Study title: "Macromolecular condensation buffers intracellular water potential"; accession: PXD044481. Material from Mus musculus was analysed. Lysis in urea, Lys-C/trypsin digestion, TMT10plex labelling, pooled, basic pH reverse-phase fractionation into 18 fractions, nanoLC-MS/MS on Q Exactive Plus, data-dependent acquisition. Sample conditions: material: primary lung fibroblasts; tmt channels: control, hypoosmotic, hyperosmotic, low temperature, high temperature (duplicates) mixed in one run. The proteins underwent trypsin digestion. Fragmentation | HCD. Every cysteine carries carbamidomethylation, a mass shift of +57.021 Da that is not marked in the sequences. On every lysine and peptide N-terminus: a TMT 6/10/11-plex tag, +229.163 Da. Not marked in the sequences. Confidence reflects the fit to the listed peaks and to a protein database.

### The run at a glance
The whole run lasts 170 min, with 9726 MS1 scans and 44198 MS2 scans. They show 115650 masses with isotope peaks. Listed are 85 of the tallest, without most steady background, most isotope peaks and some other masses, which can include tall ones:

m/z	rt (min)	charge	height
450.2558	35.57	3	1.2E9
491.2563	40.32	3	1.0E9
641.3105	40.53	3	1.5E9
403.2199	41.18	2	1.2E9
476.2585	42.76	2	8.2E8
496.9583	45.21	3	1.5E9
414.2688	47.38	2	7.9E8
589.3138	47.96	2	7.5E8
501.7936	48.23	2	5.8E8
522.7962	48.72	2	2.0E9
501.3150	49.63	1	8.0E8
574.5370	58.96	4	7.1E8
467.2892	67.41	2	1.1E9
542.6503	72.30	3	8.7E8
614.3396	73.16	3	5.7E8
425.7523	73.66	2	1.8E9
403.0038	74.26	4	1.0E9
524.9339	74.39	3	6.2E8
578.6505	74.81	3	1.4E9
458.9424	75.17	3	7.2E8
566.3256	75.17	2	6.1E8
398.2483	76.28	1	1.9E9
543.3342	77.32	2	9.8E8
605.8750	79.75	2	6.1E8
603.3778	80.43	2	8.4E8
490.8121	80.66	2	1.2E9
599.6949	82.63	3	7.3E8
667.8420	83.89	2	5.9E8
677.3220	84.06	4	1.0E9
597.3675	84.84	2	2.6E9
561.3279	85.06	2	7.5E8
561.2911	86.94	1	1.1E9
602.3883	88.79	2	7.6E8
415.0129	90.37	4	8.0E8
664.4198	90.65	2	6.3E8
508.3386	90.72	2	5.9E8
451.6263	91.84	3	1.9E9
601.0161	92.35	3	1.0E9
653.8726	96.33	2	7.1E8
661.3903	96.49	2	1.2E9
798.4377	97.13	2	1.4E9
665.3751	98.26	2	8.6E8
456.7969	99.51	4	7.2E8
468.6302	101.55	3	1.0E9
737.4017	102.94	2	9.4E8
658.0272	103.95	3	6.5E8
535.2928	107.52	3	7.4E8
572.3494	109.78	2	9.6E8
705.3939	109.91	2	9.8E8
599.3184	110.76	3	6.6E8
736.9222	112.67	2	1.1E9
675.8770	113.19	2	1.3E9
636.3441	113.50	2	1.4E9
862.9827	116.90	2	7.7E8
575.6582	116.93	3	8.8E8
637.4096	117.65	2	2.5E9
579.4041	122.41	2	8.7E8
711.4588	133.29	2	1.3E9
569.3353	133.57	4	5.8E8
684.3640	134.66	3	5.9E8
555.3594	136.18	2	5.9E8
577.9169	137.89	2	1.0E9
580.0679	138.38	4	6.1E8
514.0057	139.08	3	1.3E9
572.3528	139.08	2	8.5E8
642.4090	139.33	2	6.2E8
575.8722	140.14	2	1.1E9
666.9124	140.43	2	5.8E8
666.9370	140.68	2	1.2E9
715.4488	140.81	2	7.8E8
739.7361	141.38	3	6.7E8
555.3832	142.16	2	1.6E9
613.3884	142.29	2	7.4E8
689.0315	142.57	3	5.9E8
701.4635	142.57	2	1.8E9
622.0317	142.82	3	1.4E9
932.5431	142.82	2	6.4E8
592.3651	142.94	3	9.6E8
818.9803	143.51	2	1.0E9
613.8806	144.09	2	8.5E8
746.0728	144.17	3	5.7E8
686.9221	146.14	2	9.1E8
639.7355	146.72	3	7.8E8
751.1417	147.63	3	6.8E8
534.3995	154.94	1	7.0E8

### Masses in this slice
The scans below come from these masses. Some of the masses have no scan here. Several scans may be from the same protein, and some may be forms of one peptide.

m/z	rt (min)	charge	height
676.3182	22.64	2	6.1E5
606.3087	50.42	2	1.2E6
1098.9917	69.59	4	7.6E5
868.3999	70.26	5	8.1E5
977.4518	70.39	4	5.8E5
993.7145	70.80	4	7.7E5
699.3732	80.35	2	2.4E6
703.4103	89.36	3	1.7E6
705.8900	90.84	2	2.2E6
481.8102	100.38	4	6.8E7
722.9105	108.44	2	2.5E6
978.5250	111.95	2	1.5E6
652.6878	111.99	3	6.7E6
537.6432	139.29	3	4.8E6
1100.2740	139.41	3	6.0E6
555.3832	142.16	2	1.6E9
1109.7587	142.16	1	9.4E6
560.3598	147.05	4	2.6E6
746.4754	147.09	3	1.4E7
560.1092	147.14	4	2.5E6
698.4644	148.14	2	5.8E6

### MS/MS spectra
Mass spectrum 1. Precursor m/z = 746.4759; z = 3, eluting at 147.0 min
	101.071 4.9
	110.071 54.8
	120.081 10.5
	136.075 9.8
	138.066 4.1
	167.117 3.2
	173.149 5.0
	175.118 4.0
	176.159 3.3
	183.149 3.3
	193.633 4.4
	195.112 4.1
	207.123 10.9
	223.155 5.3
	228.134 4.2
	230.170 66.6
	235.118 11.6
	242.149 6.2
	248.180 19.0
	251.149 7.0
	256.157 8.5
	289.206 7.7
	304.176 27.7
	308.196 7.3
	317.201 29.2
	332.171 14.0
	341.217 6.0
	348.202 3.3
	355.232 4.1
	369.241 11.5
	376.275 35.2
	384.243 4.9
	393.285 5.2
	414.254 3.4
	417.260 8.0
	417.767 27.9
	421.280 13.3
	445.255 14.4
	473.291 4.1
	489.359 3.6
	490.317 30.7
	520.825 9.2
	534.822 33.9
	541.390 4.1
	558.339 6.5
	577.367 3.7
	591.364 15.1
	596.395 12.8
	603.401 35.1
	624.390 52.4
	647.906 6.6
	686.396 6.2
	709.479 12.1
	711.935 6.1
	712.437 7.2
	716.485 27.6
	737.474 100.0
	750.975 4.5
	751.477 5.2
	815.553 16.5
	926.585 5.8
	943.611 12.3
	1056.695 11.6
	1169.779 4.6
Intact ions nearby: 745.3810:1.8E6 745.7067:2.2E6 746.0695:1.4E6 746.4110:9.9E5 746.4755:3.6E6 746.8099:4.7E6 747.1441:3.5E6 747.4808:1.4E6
Interpreted peaks: 376.275 y1, 490.317 y2, 603.401 y3, 716.485 y4, 815.553 y5, 943.611 y6, 1056.695 y7, 1169.779 y8, 750.975 y11++, 317.201 b1, 414.254 b2, 624.390 b4, 737.474 b5, 534.822 b8++, 591.364 b9++, 647.906 b10++, 711.935 b11++, 473.291 y2-NH3, 926.585 y6-NH3, 289.206 a1, 596.395 a4, 709.479 a5, 167.117 internal PP-CO, 195.112 internal PP, 207.123 internal PH-CO, 223.155 internal HL-CO, 228.134 internal QV, 235.118 internal PH, 242.149 internal LQ, 251.149 internal HL, 308.196 internal PPI, 332.171 internal PPH, 341.217 internal LQV, 348.202 internal PHL, 355.232 internal LLQ, 421.280 internal PPIL, 445.255 internal LPPH, 558.339 internal PPHLL, 686.396 internal PPHLLQ, 101.071 Q immonium, 110.071 H immonium, 230.170 cleaved tag, 712.437 b11++ isotope, 751.477 y11++ isotope
Best candidate: SPPILPPHLLQVILNK [almost certain]

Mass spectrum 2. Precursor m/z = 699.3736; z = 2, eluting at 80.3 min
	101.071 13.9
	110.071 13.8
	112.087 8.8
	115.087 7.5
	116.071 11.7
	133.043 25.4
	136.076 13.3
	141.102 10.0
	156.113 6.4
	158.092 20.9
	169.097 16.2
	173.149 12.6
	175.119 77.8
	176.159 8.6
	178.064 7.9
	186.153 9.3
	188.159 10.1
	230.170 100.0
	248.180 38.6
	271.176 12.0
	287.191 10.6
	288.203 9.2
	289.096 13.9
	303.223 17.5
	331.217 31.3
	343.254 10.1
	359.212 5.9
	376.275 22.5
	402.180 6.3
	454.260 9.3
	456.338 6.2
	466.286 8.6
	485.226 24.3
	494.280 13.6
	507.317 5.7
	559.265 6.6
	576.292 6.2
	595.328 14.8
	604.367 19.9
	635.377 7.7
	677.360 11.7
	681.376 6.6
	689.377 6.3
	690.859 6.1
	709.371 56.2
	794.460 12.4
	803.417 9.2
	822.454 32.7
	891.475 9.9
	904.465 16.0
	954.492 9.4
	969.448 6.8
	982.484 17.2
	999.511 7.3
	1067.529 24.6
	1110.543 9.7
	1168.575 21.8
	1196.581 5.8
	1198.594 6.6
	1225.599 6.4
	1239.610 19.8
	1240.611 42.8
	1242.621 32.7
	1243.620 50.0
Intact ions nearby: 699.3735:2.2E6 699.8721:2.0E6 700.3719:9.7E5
Interpreted peaks: 175.119 y1, 288.203 y2, 576.292 y4, 689.377 y5, 803.417 y6, 904.465 y7, 1067.529 y8, 331.217 b1, 494.280 b2, 595.328 b3, 709.371 b4, 822.454 b5, 982.484 b6, 1110.543 b7, 158.092 y1-NH3, 271.176 y2-NH3, 559.265 y4-NH3, 303.223 a1, 466.286 a2, 681.376 a4, 794.460 a5, 954.492 a6, 690.859 parent-NH3++, 402.180 internal LCQ, 101.071 Q immonium, 112.087 R-NH3 immonium, 133.043 C(cam) immonium, 136.076 Y immonium, 230.170 cleaved tag
Best candidate: TYTNLCQLR [almost certain]

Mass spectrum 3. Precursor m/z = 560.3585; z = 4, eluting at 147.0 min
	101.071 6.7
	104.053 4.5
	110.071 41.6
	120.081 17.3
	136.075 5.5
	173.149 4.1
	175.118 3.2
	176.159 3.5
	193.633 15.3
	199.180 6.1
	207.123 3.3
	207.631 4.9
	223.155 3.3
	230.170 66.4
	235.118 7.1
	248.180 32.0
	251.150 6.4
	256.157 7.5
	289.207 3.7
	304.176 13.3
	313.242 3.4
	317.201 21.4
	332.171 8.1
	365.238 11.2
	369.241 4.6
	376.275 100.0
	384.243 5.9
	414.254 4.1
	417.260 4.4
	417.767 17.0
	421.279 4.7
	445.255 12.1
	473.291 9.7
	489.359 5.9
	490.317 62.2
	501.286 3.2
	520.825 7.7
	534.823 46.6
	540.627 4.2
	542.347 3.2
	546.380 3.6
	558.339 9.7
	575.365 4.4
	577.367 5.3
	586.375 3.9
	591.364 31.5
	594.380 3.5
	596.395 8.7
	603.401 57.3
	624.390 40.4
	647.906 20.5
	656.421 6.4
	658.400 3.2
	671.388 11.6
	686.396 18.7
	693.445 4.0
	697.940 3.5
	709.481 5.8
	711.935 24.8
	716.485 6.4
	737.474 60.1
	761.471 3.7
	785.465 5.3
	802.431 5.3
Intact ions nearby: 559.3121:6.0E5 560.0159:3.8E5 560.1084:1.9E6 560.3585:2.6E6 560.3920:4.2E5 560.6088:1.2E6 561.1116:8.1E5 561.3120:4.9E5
Interpreted peaks: 376.275 y1, 490.317 y2, 603.401 y3, 716.485 y4, 317.201 b1, 414.254 b2, 624.390 b4, 737.474 b5, 534.823 b8++, 591.364 b9++, 647.906 b10++, 711.935 b11++, 761.471 b12++, 473.291 y2-NH3, 586.375 y3-NH3, 289.207 a1, 596.395 a4, 709.481 a5, 207.123 internal PH-CO, 223.155 internal HL-CO, 235.118 internal PH, 251.150 internal HL, 332.171 internal PPH, 421.279 internal PPIL, 445.255 internal LPPH, 558.339 internal PPHLL, 686.396 internal PPHLLQ, 101.071 Q immonium, 110.071 H immonium, 230.170 cleaved tag
Best candidate: SPPILPPHLLQVILNK via the M+1 peak [almost certain]

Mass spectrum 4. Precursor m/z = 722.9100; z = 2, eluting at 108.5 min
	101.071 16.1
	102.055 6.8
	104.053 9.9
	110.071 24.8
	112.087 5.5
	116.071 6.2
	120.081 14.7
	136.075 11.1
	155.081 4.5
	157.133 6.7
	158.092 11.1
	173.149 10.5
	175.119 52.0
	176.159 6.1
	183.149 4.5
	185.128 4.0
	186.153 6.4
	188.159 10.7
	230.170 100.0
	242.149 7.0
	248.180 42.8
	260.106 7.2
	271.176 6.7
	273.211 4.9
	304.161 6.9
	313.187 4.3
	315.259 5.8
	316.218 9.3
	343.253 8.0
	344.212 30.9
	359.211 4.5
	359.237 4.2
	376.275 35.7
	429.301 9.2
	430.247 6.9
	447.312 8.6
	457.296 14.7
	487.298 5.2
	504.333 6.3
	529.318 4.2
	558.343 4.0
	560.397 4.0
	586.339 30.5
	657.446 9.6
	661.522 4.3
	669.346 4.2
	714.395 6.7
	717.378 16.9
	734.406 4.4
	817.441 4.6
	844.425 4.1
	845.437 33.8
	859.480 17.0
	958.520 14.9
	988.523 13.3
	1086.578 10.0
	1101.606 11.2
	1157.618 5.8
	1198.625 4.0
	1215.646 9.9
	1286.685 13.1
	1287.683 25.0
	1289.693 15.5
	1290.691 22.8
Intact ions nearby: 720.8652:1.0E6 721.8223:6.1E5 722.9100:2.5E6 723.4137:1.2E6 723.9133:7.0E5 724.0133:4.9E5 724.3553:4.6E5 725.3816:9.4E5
Interpreted peaks: 175.119 y1, 359.237 y3, 487.298 y4, 859.480 y7, 430.247 y7++, 988.523 y8, 1101.606 y9, 344.212 b1, 457.296 b2, 586.339 b3, 717.378 b4, 845.437 b5, 958.520 b6, 1086.578 b7, 1157.618 b8, 158.092 y1-NH3, 271.176 y2-NH3, 316.218 a1, 429.301 a2, 558.343 a3, 817.441 a5, 714.395 parent-NH3++, 313.187 internal LQA, 101.071 Q immonium, 102.055 E immonium, 104.053 M immonium, 112.087 R-NH3 immonium, 230.170 cleaved tag
Best candidate: NIEMQLQAIR [almost certain]

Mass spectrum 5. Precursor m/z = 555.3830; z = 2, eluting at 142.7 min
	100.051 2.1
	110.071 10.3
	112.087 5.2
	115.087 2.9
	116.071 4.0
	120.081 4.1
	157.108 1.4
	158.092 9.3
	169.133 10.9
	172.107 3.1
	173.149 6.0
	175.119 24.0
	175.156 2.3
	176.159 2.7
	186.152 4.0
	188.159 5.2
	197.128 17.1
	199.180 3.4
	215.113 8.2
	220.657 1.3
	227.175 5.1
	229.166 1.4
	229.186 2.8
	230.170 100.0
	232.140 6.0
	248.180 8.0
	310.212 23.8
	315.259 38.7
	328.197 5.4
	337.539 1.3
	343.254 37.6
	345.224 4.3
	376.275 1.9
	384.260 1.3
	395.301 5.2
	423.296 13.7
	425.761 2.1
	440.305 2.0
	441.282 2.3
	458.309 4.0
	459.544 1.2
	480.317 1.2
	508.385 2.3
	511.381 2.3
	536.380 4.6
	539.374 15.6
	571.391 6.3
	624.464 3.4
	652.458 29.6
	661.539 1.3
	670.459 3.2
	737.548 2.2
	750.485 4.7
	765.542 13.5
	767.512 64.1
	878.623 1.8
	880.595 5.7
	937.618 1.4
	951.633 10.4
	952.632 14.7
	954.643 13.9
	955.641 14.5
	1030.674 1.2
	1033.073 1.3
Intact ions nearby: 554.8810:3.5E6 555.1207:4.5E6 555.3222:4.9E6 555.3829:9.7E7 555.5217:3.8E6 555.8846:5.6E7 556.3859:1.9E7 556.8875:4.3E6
Interpreted peaks: 175.119 y1, 232.140 y2, 345.224 y3, 458.309 y4, 571.391 y5, 670.459 y6, 767.512 y7, 384.260 y7++, 343.254 b1, 440.305 b2, 539.374 b3, 652.458 b4, 765.542 b5, 878.623 b6, 157.108 y1-H2O, 158.092 y1-NH3, 215.113 y2-NH3, 328.197 y3-NH3, 441.282 y4-NH3, 750.485 y7-NH3, 315.259 a1, 511.381 a3, 624.464 a4, 737.548 a5, 169.133 internal PV-CO, 197.128 internal PV, 199.180 internal LL-CO, 227.175 internal LL, 310.212 internal PVL, 423.296 internal PVLL, 536.380 internal PVLLL, 112.087 R-NH3 immonium, 230.170 cleaved tag
Best candidate: LPVLLLGR [almost certain]

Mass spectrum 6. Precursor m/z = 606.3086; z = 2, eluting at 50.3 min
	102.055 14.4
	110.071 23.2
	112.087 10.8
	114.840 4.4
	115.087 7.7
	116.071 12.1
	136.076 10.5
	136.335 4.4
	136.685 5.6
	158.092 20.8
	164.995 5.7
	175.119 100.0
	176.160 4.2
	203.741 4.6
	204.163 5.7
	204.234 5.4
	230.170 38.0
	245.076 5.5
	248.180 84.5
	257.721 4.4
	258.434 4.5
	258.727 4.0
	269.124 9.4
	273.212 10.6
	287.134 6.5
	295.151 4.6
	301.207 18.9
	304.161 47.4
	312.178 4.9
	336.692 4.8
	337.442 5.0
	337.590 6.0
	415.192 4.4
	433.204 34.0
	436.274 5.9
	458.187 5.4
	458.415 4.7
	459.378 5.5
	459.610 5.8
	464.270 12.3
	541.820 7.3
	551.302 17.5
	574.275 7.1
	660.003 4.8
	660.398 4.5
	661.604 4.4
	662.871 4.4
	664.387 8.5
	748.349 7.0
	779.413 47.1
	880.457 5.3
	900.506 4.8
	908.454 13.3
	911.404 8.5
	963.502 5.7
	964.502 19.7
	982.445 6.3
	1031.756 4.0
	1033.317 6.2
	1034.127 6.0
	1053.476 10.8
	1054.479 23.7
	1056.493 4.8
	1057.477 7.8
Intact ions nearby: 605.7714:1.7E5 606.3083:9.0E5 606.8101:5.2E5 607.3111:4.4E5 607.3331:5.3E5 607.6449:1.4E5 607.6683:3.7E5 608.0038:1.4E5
Interpreted peaks: 175.119 y1, 304.161 y2, 433.204 y3, 748.349 y6, 911.404 y7, 301.207 b1, 464.270 b2, 551.302 b3, 664.387 b4, 779.413 b5, 908.454 b6, 158.092 y1-NH3, 287.134 y2-NH3, 415.192 y3-H2O, 273.212 a1, 436.274 a2, 880.457 a6, 245.076 internal DE, 102.055 E immonium, 112.087 R-NH3 immonium, 136.076 Y immonium, 230.170 cleaved tag
Best candidate: AYSLDEER [almost certain]

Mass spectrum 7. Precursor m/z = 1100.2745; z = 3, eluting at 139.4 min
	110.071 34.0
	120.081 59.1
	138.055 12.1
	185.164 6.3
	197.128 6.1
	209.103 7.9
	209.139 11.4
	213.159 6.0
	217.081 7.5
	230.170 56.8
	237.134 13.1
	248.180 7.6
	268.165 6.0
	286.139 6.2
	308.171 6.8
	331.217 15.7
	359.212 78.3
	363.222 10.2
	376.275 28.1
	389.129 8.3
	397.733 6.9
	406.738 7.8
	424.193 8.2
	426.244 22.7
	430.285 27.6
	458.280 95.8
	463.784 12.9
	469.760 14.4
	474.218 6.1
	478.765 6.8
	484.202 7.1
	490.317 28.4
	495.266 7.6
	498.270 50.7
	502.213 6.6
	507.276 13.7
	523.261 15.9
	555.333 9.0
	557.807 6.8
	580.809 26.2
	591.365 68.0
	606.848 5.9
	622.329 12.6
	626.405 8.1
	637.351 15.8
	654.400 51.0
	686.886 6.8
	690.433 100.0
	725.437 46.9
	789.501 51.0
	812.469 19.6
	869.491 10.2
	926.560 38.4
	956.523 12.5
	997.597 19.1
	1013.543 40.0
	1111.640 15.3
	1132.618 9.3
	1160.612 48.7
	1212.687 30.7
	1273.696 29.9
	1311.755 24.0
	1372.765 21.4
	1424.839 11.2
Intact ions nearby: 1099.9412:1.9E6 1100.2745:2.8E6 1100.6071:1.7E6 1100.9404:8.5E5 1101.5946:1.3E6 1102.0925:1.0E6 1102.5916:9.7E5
Interpreted peaks: 376.275 y1, 490.317 y2, 591.365 y3, 690.433 y4, 789.501 y5, 926.560 y6, 463.784 y6++, 997.597 y7, 1111.640 y8, 1212.687 y9, 606.848 y9++, 1311.755 y10, 1424.839 y11, 359.212 b1, 458.280 b2, 555.333 b3, 654.400 b4, 725.437 b5, 812.469 b6, 869.491 b7, 956.523 b8, 1013.543 b9, 1160.612 b10, 1273.696 b11, 1372.765 b12, 331.217 a1, 430.285 a2, 626.405 a4, 1132.618 a10, 185.164 internal IV-CO, 197.128 internal VP, 209.103 internal AH, 209.139 internal HV-CO, 213.159 internal IV, 217.081 internal SE, 237.134 internal HV, 268.165 internal PVA, 286.139 internal DGL, 308.171 internal AHV, 389.129 internal SEDG, 424.193 internal TNAH, 110.071 H immonium, 120.081 F immonium, 230.170 cleaved tag
Best candidate: EVPVASGSGFIVSEDGLIVTNAHVVTNK via the M+1 peak [almost certain]

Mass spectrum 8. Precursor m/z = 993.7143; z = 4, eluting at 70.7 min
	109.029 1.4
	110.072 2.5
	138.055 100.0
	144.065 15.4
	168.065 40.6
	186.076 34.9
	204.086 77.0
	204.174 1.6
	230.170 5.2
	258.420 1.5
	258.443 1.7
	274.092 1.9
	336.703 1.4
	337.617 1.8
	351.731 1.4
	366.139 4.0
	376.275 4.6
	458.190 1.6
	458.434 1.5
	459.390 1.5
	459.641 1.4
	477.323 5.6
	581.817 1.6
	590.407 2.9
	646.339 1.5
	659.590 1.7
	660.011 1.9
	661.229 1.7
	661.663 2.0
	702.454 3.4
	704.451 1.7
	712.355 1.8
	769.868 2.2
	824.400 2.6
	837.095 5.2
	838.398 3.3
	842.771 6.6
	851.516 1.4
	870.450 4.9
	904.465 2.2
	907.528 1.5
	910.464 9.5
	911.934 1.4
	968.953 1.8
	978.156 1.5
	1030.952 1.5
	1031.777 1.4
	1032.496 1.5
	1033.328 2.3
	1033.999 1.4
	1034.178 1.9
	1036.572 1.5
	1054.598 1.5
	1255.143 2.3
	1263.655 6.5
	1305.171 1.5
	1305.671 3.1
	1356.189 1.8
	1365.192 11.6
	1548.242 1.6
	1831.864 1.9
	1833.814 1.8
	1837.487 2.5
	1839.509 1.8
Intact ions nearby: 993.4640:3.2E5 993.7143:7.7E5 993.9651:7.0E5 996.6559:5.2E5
Interpreted peaks: 376.275 y1, 477.323 y2, 590.407 y3, 704.451 y4, 851.516 y5, 702.454 b2, 351.731 b2++, 581.817 b6++, 646.339 b7++, 769.868 b9++, 838.398 b10++, 911.934 b11++, 968.953 b12++, 138.055 HexNAc fragment oxonium, 144.065 HexNAc fragment oxonium, 168.065 HexNAc-2H2O oxonium, 186.076 HexNAc-H2O oxonium, 204.086 HexNAc oxonium, 366.139 HexHexNAc oxonium, 842.771 Y0+++, 910.464 Y1+++, 978.156 Y2+++, 1263.655 Y0++, 1365.192 Y1++, 110.072 H immonium, 230.170 cleaved tag
Best candidate: KDTCAQECSHFNLTK, glycosylated (about 1445 Da of glycan, composition uncertain), taking the precursor as the M+1 isotope peak [highly likely]

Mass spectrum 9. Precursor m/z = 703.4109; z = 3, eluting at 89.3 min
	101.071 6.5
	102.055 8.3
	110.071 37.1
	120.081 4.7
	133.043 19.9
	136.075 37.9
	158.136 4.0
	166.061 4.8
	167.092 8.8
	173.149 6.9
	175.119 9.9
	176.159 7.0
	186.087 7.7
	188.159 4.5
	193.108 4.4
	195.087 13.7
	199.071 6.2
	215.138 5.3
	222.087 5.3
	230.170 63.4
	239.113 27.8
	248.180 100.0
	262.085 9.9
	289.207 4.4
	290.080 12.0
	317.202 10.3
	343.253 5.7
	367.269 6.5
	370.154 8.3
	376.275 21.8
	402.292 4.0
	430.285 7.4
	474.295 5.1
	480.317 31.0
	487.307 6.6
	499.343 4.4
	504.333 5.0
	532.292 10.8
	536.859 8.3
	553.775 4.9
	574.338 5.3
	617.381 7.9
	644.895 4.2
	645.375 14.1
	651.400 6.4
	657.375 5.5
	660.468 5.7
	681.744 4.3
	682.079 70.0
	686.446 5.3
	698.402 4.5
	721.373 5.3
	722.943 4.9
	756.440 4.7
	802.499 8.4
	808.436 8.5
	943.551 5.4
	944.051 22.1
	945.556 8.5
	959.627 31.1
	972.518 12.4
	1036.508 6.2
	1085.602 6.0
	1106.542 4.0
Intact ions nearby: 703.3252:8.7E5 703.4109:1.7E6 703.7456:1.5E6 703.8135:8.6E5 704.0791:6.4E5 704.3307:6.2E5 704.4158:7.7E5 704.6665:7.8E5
Interpreted peaks: 376.275 y1, 367.269 y2++, 959.627 y4, 480.317 y4++, 536.859 y5++, 644.895 y7++, 317.202 b1, 430.285 b2, 487.307 b3, 574.338 b4, 721.373 b5, 1036.508 b8, 657.375 b5-CH4SO, 756.440 b6-CH4SO, 972.518 b8-CH4SO, 1085.602 b9-CH4SO, 289.207 a1, 402.292 a2, 682.079 parent-CH4SO+++, 102.055 E immonium, 230.170 cleaved tag
Best candidate: SLGSM[Oxidation]VSEIPEKK [almost certain]

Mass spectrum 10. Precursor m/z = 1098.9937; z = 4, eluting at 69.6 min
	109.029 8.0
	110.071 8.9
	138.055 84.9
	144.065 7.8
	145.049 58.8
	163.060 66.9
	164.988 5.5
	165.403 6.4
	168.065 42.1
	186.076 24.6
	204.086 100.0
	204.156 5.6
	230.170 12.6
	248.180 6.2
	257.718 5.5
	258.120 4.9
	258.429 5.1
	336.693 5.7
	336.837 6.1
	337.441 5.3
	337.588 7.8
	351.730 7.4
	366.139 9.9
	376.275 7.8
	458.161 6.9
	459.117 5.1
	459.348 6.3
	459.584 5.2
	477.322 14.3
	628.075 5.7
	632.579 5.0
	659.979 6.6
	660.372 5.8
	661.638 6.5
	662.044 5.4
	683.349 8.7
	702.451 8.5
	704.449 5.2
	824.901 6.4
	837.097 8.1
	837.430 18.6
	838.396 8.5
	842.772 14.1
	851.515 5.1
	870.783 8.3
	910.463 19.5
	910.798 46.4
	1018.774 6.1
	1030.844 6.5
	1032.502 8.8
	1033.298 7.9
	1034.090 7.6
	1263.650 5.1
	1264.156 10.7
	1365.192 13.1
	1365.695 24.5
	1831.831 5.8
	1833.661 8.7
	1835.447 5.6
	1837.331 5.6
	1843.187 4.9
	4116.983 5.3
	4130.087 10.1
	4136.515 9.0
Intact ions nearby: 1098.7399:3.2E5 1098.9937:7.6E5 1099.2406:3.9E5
Interpreted peaks: 376.275 y1, 477.322 y2, 704.449 y4, 851.515 y5, 702.451 b2, 351.730 b2++, 838.396 b10++, 138.055 HexNAc fragment oxonium, 144.065 HexNAc fragment oxonium, 168.065 HexNAc-2H2O oxonium, 186.076 HexNAc-H2O oxonium, 204.086 HexNAc oxonium, 366.139 HexHexNAc oxonium, 842.772 Y0+++, 910.463 Y1+++, 1263.650 Y0++, 1365.192 Y1++, 110.071 H immonium, 230.170 cleaved tag, 910.798 Y1+++ isotope, 1264.156 Y0++ isotope, 1365.695 Y1++ isotope
Best candidate: KDTCAQECSHFN[Glycan:HexNAc2Hex9]LTK via the M+2 peak [highly likely]

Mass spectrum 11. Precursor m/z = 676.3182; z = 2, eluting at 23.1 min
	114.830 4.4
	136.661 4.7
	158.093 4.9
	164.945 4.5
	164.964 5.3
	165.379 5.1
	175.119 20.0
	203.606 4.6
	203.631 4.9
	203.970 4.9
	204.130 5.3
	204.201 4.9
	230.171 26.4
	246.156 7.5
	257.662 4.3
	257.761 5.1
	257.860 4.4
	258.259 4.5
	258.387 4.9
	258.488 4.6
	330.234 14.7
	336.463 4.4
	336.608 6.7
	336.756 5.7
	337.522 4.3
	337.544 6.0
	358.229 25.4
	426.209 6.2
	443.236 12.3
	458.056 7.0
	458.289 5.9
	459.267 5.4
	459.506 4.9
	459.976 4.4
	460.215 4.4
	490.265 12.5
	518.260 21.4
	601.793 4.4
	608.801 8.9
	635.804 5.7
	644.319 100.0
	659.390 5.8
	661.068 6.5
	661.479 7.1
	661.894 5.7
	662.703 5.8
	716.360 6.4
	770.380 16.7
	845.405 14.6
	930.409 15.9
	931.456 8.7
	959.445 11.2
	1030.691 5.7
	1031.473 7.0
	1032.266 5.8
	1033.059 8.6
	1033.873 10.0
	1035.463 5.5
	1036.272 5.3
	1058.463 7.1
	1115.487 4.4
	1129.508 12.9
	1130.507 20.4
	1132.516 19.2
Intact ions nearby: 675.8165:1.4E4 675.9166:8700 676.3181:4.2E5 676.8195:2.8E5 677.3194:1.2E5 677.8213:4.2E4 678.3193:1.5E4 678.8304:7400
Interpreted peaks: 175.119 y1, 246.156 y2, 358.229 b1, 518.260 b2, 716.360 b4, 845.405 b5, 959.445 b6, 158.093 y1-NH3, 443.236 y4-CH4SO, 770.380 y7-CH4SO, 930.409 y8-CH4SO, 330.234 a1, 490.265 a2, 931.456 a6, 644.319 parent-CH4SO++, 230.171 cleaved tag
Best candidate: QCPTENM[Oxidation]AR [almost certain]

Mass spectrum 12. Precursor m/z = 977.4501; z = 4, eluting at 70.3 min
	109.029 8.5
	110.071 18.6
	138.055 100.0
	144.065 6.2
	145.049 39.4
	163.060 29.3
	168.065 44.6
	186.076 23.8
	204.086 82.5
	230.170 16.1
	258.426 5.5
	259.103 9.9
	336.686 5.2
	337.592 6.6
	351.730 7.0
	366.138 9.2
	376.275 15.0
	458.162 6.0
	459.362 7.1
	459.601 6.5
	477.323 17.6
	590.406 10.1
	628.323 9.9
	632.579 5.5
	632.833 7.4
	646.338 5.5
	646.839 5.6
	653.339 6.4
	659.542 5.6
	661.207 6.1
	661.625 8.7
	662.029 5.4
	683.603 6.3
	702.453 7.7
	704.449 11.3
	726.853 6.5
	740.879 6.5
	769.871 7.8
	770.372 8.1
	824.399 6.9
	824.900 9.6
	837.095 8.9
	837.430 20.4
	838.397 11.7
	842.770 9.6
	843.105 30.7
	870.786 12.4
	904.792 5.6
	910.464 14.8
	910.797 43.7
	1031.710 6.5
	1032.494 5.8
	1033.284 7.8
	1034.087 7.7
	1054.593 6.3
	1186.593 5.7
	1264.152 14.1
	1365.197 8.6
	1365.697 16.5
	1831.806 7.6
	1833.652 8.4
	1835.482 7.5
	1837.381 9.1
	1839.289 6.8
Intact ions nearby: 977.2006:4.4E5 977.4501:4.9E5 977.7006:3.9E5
Interpreted peaks: 376.275 y1, 477.323 y2, 590.406 y3, 704.449 y4, 702.453 b2, 351.730 b2++, 646.338 b7++, 769.871 b9++, 838.397 b10++, 138.055 HexNAc fragment oxonium, 144.065 HexNAc fragment oxonium, 168.065 HexNAc-2H2O oxonium, 186.076 HexNAc-H2O oxonium, 204.086 HexNAc oxonium, 366.138 HexHexNAc oxonium, 842.770 Y0+++, 910.464 Y1+++, 1365.197 Y1++, 110.071 H immonium, 230.170 cleaved tag, 646.839 b7++ isotope, 770.372 b9++ isotope, 843.105 Y0+++ isotope, 910.797 Y1+++ isotope, 1365.697 Y1++ isotope
Best candidate: KDTCAQECSHFN[Glycan:HexNAc2Hex6]LTK via the M+2 peak [highly likely]

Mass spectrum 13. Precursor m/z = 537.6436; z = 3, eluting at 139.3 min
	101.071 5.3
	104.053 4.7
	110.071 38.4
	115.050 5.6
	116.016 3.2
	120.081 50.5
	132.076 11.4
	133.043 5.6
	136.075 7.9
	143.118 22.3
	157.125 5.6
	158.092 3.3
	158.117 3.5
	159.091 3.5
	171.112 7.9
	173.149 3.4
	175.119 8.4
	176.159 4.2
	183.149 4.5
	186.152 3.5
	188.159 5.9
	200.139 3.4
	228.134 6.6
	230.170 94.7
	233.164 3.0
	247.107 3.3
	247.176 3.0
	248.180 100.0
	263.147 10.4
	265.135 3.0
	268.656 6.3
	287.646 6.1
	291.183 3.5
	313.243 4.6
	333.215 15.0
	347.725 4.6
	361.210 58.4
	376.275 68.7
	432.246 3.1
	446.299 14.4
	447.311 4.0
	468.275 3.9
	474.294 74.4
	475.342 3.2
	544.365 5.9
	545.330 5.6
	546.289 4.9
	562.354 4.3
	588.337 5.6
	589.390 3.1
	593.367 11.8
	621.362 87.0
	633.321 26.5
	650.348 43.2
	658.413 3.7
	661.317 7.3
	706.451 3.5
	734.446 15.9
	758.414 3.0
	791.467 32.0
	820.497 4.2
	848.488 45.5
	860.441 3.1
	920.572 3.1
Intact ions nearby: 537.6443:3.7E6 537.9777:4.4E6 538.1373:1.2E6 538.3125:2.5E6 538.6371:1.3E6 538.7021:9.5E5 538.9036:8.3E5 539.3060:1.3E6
Interpreted peaks: 376.275 y1, 268.656 y2++, 650.348 y3, 361.210 b1, 474.294 b2, 621.362 b3, 734.446 b4, 791.467 b5, 848.488 b6, 633.321 y3-NH3, 860.441 y6-NH3, 333.215 a1, 446.299 a2, 593.367 a3, 706.451 a4, 820.497 a6, 115.050 internal GG, 143.118 internal LG-CO, 171.112 internal LG, 200.139 internal IN-CO, 228.134 internal IN, 104.053 M immonium, 120.081 F immonium, 133.043 C(cam) immonium, 230.170 cleaved tag
Best candidate: MIFLGGINCK [about even] or MIFIGGINCK [about even]

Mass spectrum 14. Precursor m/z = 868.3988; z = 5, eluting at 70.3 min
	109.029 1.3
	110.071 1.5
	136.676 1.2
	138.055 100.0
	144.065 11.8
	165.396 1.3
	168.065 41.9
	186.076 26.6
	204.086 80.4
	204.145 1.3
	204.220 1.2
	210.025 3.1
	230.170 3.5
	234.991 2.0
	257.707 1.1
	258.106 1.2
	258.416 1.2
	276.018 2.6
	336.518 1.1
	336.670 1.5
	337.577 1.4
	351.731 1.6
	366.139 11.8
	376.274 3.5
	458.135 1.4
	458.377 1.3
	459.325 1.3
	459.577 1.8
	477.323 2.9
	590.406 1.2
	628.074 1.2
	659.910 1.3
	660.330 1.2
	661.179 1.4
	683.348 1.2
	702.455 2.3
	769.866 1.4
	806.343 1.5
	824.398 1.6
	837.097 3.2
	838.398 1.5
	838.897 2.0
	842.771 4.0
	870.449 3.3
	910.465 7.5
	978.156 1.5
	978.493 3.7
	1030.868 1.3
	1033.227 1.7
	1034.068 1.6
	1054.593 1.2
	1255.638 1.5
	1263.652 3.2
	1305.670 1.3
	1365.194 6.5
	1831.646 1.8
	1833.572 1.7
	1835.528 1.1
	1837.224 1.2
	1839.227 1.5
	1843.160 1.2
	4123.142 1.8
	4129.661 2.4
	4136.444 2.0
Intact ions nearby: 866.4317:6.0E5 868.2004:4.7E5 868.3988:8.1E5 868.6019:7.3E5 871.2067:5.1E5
Interpreted peaks: 376.274 y1, 477.323 y2, 590.406 y3, 702.455 b2, 351.731 b2++, 769.866 b9++, 838.398 b10++, 138.055 HexNAc fragment oxonium, 144.065 HexNAc fragment oxonium, 168.065 HexNAc-2H2O oxonium, 186.076 HexNAc-H2O oxonium, 204.086 HexNAc oxonium, 366.139 HexHexNAc oxonium, 842.771 Y0+++, 910.465 Y1+++, 978.156 Y2+++, 1263.652 Y0++, 1365.194 Y1++, 258.106 internal QE, 110.071 H immonium, 230.170 cleaved tag, 838.897 b10++ isotope, 978.493 Y2+++ isotope
Best candidate: KDTCAQECSHFNLTK, glycosylated (about 1810 Da of glycan, composition uncertain), taking the precursor as the M+2 isotope peak [highly likely]

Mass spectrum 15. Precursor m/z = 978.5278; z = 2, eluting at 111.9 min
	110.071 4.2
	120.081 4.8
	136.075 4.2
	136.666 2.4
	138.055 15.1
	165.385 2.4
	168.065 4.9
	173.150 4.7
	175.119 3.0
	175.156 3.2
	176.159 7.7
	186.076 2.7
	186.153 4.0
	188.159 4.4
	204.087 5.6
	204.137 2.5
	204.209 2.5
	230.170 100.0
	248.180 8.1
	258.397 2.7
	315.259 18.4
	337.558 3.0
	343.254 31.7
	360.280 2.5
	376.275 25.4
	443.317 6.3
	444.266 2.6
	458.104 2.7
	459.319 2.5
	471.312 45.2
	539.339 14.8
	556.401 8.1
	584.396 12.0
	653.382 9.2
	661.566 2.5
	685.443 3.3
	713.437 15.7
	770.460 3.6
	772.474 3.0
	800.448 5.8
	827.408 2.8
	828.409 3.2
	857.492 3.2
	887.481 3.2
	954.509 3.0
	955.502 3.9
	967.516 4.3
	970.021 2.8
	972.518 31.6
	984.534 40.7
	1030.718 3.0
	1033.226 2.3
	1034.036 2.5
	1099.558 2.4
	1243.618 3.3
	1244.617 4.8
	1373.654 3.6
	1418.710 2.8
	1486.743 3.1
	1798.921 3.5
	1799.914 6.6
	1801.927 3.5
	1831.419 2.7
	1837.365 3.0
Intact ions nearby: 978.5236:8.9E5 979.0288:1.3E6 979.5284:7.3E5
Interpreted peaks: 376.275 y1, 539.339 y2, 653.382 y3, 800.448 y4, 887.481 y5, 984.534 y6, 1099.558 y7, 1243.618 y9, 343.254 b1, 471.312 b2, 584.396 b3, 713.437 b4, 770.460 b5, 857.492 b6, 972.518 b7, 967.516 y6-NH3, 954.509 b7-H2O, 315.259 a1, 443.317 a2, 556.401 a3, 685.443 a4, 970.021 parent-NH3++, 120.081 F immonium, 136.075 Y immonium, 230.170 cleaved tag, 1244.617 y9 isotope
Best candidate: LQIEGSDPSFNYK [almost certain]

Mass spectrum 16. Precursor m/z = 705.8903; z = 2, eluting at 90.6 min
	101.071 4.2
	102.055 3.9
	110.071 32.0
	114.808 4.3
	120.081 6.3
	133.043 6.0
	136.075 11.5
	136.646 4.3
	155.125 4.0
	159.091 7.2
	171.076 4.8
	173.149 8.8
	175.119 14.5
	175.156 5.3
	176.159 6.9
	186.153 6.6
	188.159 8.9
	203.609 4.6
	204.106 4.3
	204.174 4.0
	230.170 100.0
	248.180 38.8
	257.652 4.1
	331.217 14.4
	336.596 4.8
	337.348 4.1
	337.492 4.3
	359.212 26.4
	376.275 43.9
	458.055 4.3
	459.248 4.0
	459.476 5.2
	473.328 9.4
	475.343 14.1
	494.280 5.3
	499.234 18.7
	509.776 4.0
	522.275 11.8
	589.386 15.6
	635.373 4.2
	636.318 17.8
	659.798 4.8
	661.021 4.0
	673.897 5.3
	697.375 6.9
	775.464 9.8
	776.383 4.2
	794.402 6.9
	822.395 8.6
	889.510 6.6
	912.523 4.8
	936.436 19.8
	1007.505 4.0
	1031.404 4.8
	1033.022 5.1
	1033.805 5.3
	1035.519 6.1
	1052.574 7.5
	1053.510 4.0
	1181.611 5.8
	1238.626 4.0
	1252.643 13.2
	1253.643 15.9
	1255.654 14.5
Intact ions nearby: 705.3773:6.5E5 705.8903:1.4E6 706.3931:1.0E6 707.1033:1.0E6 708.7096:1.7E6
Interpreted peaks: 376.275 y1, 475.343 y2, 589.386 y3, 775.464 y4, 889.510 y5, 1052.574 y6, 359.212 b1, 522.275 b2, 636.318 b3, 822.395 b4, 936.436 b5, 331.217 a1, 494.280 a2, 794.402 a4, 697.375 parent-NH3++, 102.055 E immonium, 136.075 Y immonium, 159.091 W immonium, 230.170 cleaved tag
Best candidate: EYNWNVK [almost certain]

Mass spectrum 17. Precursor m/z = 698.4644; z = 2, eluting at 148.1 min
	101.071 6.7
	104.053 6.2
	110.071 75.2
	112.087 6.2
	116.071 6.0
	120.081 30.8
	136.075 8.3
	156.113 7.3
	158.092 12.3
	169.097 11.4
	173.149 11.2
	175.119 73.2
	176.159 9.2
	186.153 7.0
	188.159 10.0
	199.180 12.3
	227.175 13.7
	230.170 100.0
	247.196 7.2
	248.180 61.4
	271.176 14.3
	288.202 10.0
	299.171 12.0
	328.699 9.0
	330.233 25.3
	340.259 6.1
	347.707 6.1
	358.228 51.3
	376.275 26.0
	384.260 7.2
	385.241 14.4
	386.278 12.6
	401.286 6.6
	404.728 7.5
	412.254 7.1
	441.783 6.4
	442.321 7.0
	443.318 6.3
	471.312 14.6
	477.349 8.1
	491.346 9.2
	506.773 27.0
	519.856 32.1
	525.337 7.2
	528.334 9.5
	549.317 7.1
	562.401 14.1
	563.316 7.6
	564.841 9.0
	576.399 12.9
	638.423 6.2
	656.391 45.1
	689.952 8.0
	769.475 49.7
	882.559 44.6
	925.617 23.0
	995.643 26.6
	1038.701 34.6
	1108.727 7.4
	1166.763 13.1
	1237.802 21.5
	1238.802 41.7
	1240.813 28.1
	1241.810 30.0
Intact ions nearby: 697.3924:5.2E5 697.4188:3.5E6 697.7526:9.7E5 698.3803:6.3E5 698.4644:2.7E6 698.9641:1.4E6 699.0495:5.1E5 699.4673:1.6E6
Interpreted peaks: 175.119 y1, 288.202 y2, 401.286 y3, 925.617 y8, 1038.701 y9, 519.856 y9++, 358.228 b1, 471.312 b2, 528.334 b3, 656.391 b4, 769.475 b5, 882.559 b6, 995.643 b7, 1108.727 b8, 158.092 y1-NH3, 271.176 y2-NH3, 384.260 y3-NH3, 330.233 a1, 443.318 a2, 689.952 parent-NH3++, 199.180 internal LL-CO, 227.175 internal LL, 299.171 internal LGQ, 340.259 internal LLL, 412.254 internal LGQL, 101.071 Q immonium, 112.087 R-NH3 immonium, 230.170 cleaved tag
Best candidate: QLGQLLLLLR [almost certain]

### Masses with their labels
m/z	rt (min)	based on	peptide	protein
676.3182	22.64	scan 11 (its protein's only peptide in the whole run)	QCPTENM[Oxidation]AR	Prpf3 (rests on one peptide)
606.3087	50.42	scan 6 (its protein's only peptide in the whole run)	AYSLDEER	Ctla2b (rests on one peptide)
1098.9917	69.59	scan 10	KDTCAQECSHFN[Glycan:HexNAc2Hex9]LTK via the M+2 peak	Itgb1
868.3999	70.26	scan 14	KDTCAQECSHFNLTK with an N-glycan of about 1810 Da, composition not settled, taking the precursor as the M+2 isotope peak	Itgb1
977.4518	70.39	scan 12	KDTCAQECSHFN[Glycan:HexNAc2Hex6]LTK via the M+2 peak	Itgb1
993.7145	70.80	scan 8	KDTCAQECSHFNLTK, glycosylated (about 1445 Da of glycan, composition uncertain), taking the precursor as the M+1 isotope peak	Itgb1
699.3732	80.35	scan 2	TYTNLCQLR	Htra1
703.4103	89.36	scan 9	SLGSM[Oxidation]VSEIPEKK	Ugt1a6 (or a close relative)
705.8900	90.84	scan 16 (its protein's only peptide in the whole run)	EYNWNVK	Paf1 (rests on one peptide)
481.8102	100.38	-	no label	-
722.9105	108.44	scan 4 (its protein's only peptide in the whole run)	NIEMQLQAIR	Cfap36 (rests on one peptide)
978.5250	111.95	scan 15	LQIEGSDPSFNYK	Ankrd50
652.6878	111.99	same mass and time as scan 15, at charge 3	LQIEGSDPSFNYK	Ankrd50
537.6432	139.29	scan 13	MIFLGGINCK (I or L uncertain)	Ugt1a6
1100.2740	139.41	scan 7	EVPVASGSGFIVSEDGLIVTNAHVVTNK via the M+1 peak	Htra1
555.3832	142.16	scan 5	LPVLLLGR	Htra1 (or a close relative)
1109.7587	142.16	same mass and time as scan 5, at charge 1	LPVLLLGR	Htra1 (or a close relative)
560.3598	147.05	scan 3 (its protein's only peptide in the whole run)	SPPILPPHLLQVILNK via the M+1 peak	Prkab2 (rests on one peptide)
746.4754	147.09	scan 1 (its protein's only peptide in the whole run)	SPPILPPHLLQVILNK	Prkab2 (rests on one peptide)
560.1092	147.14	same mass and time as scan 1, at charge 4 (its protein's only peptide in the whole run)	SPPILPPHLLQVILNK	Prkab2 (rests on one peptide)
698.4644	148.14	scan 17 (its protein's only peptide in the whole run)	QLGQLLLLLR	Tbc1d17 (rests on one peptide)

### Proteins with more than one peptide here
- Scans 2, 5 and 7: 3 peptides of Serine protease HTRA1 (Htra1, Q9R118). These scans cover residues 125-133, 198-225 and 262-269 of its 480 residues. 1 of the peptides could also come from a close relative.
- Scans 9 and 13: 2 peptides of UDP-glucuronosyltransferase 1A6 (Ugt1a6, Q64435). These scans cover residues 270-279 and 304-316 of its 531 residues. 1 of the peptides could also come from a close relative.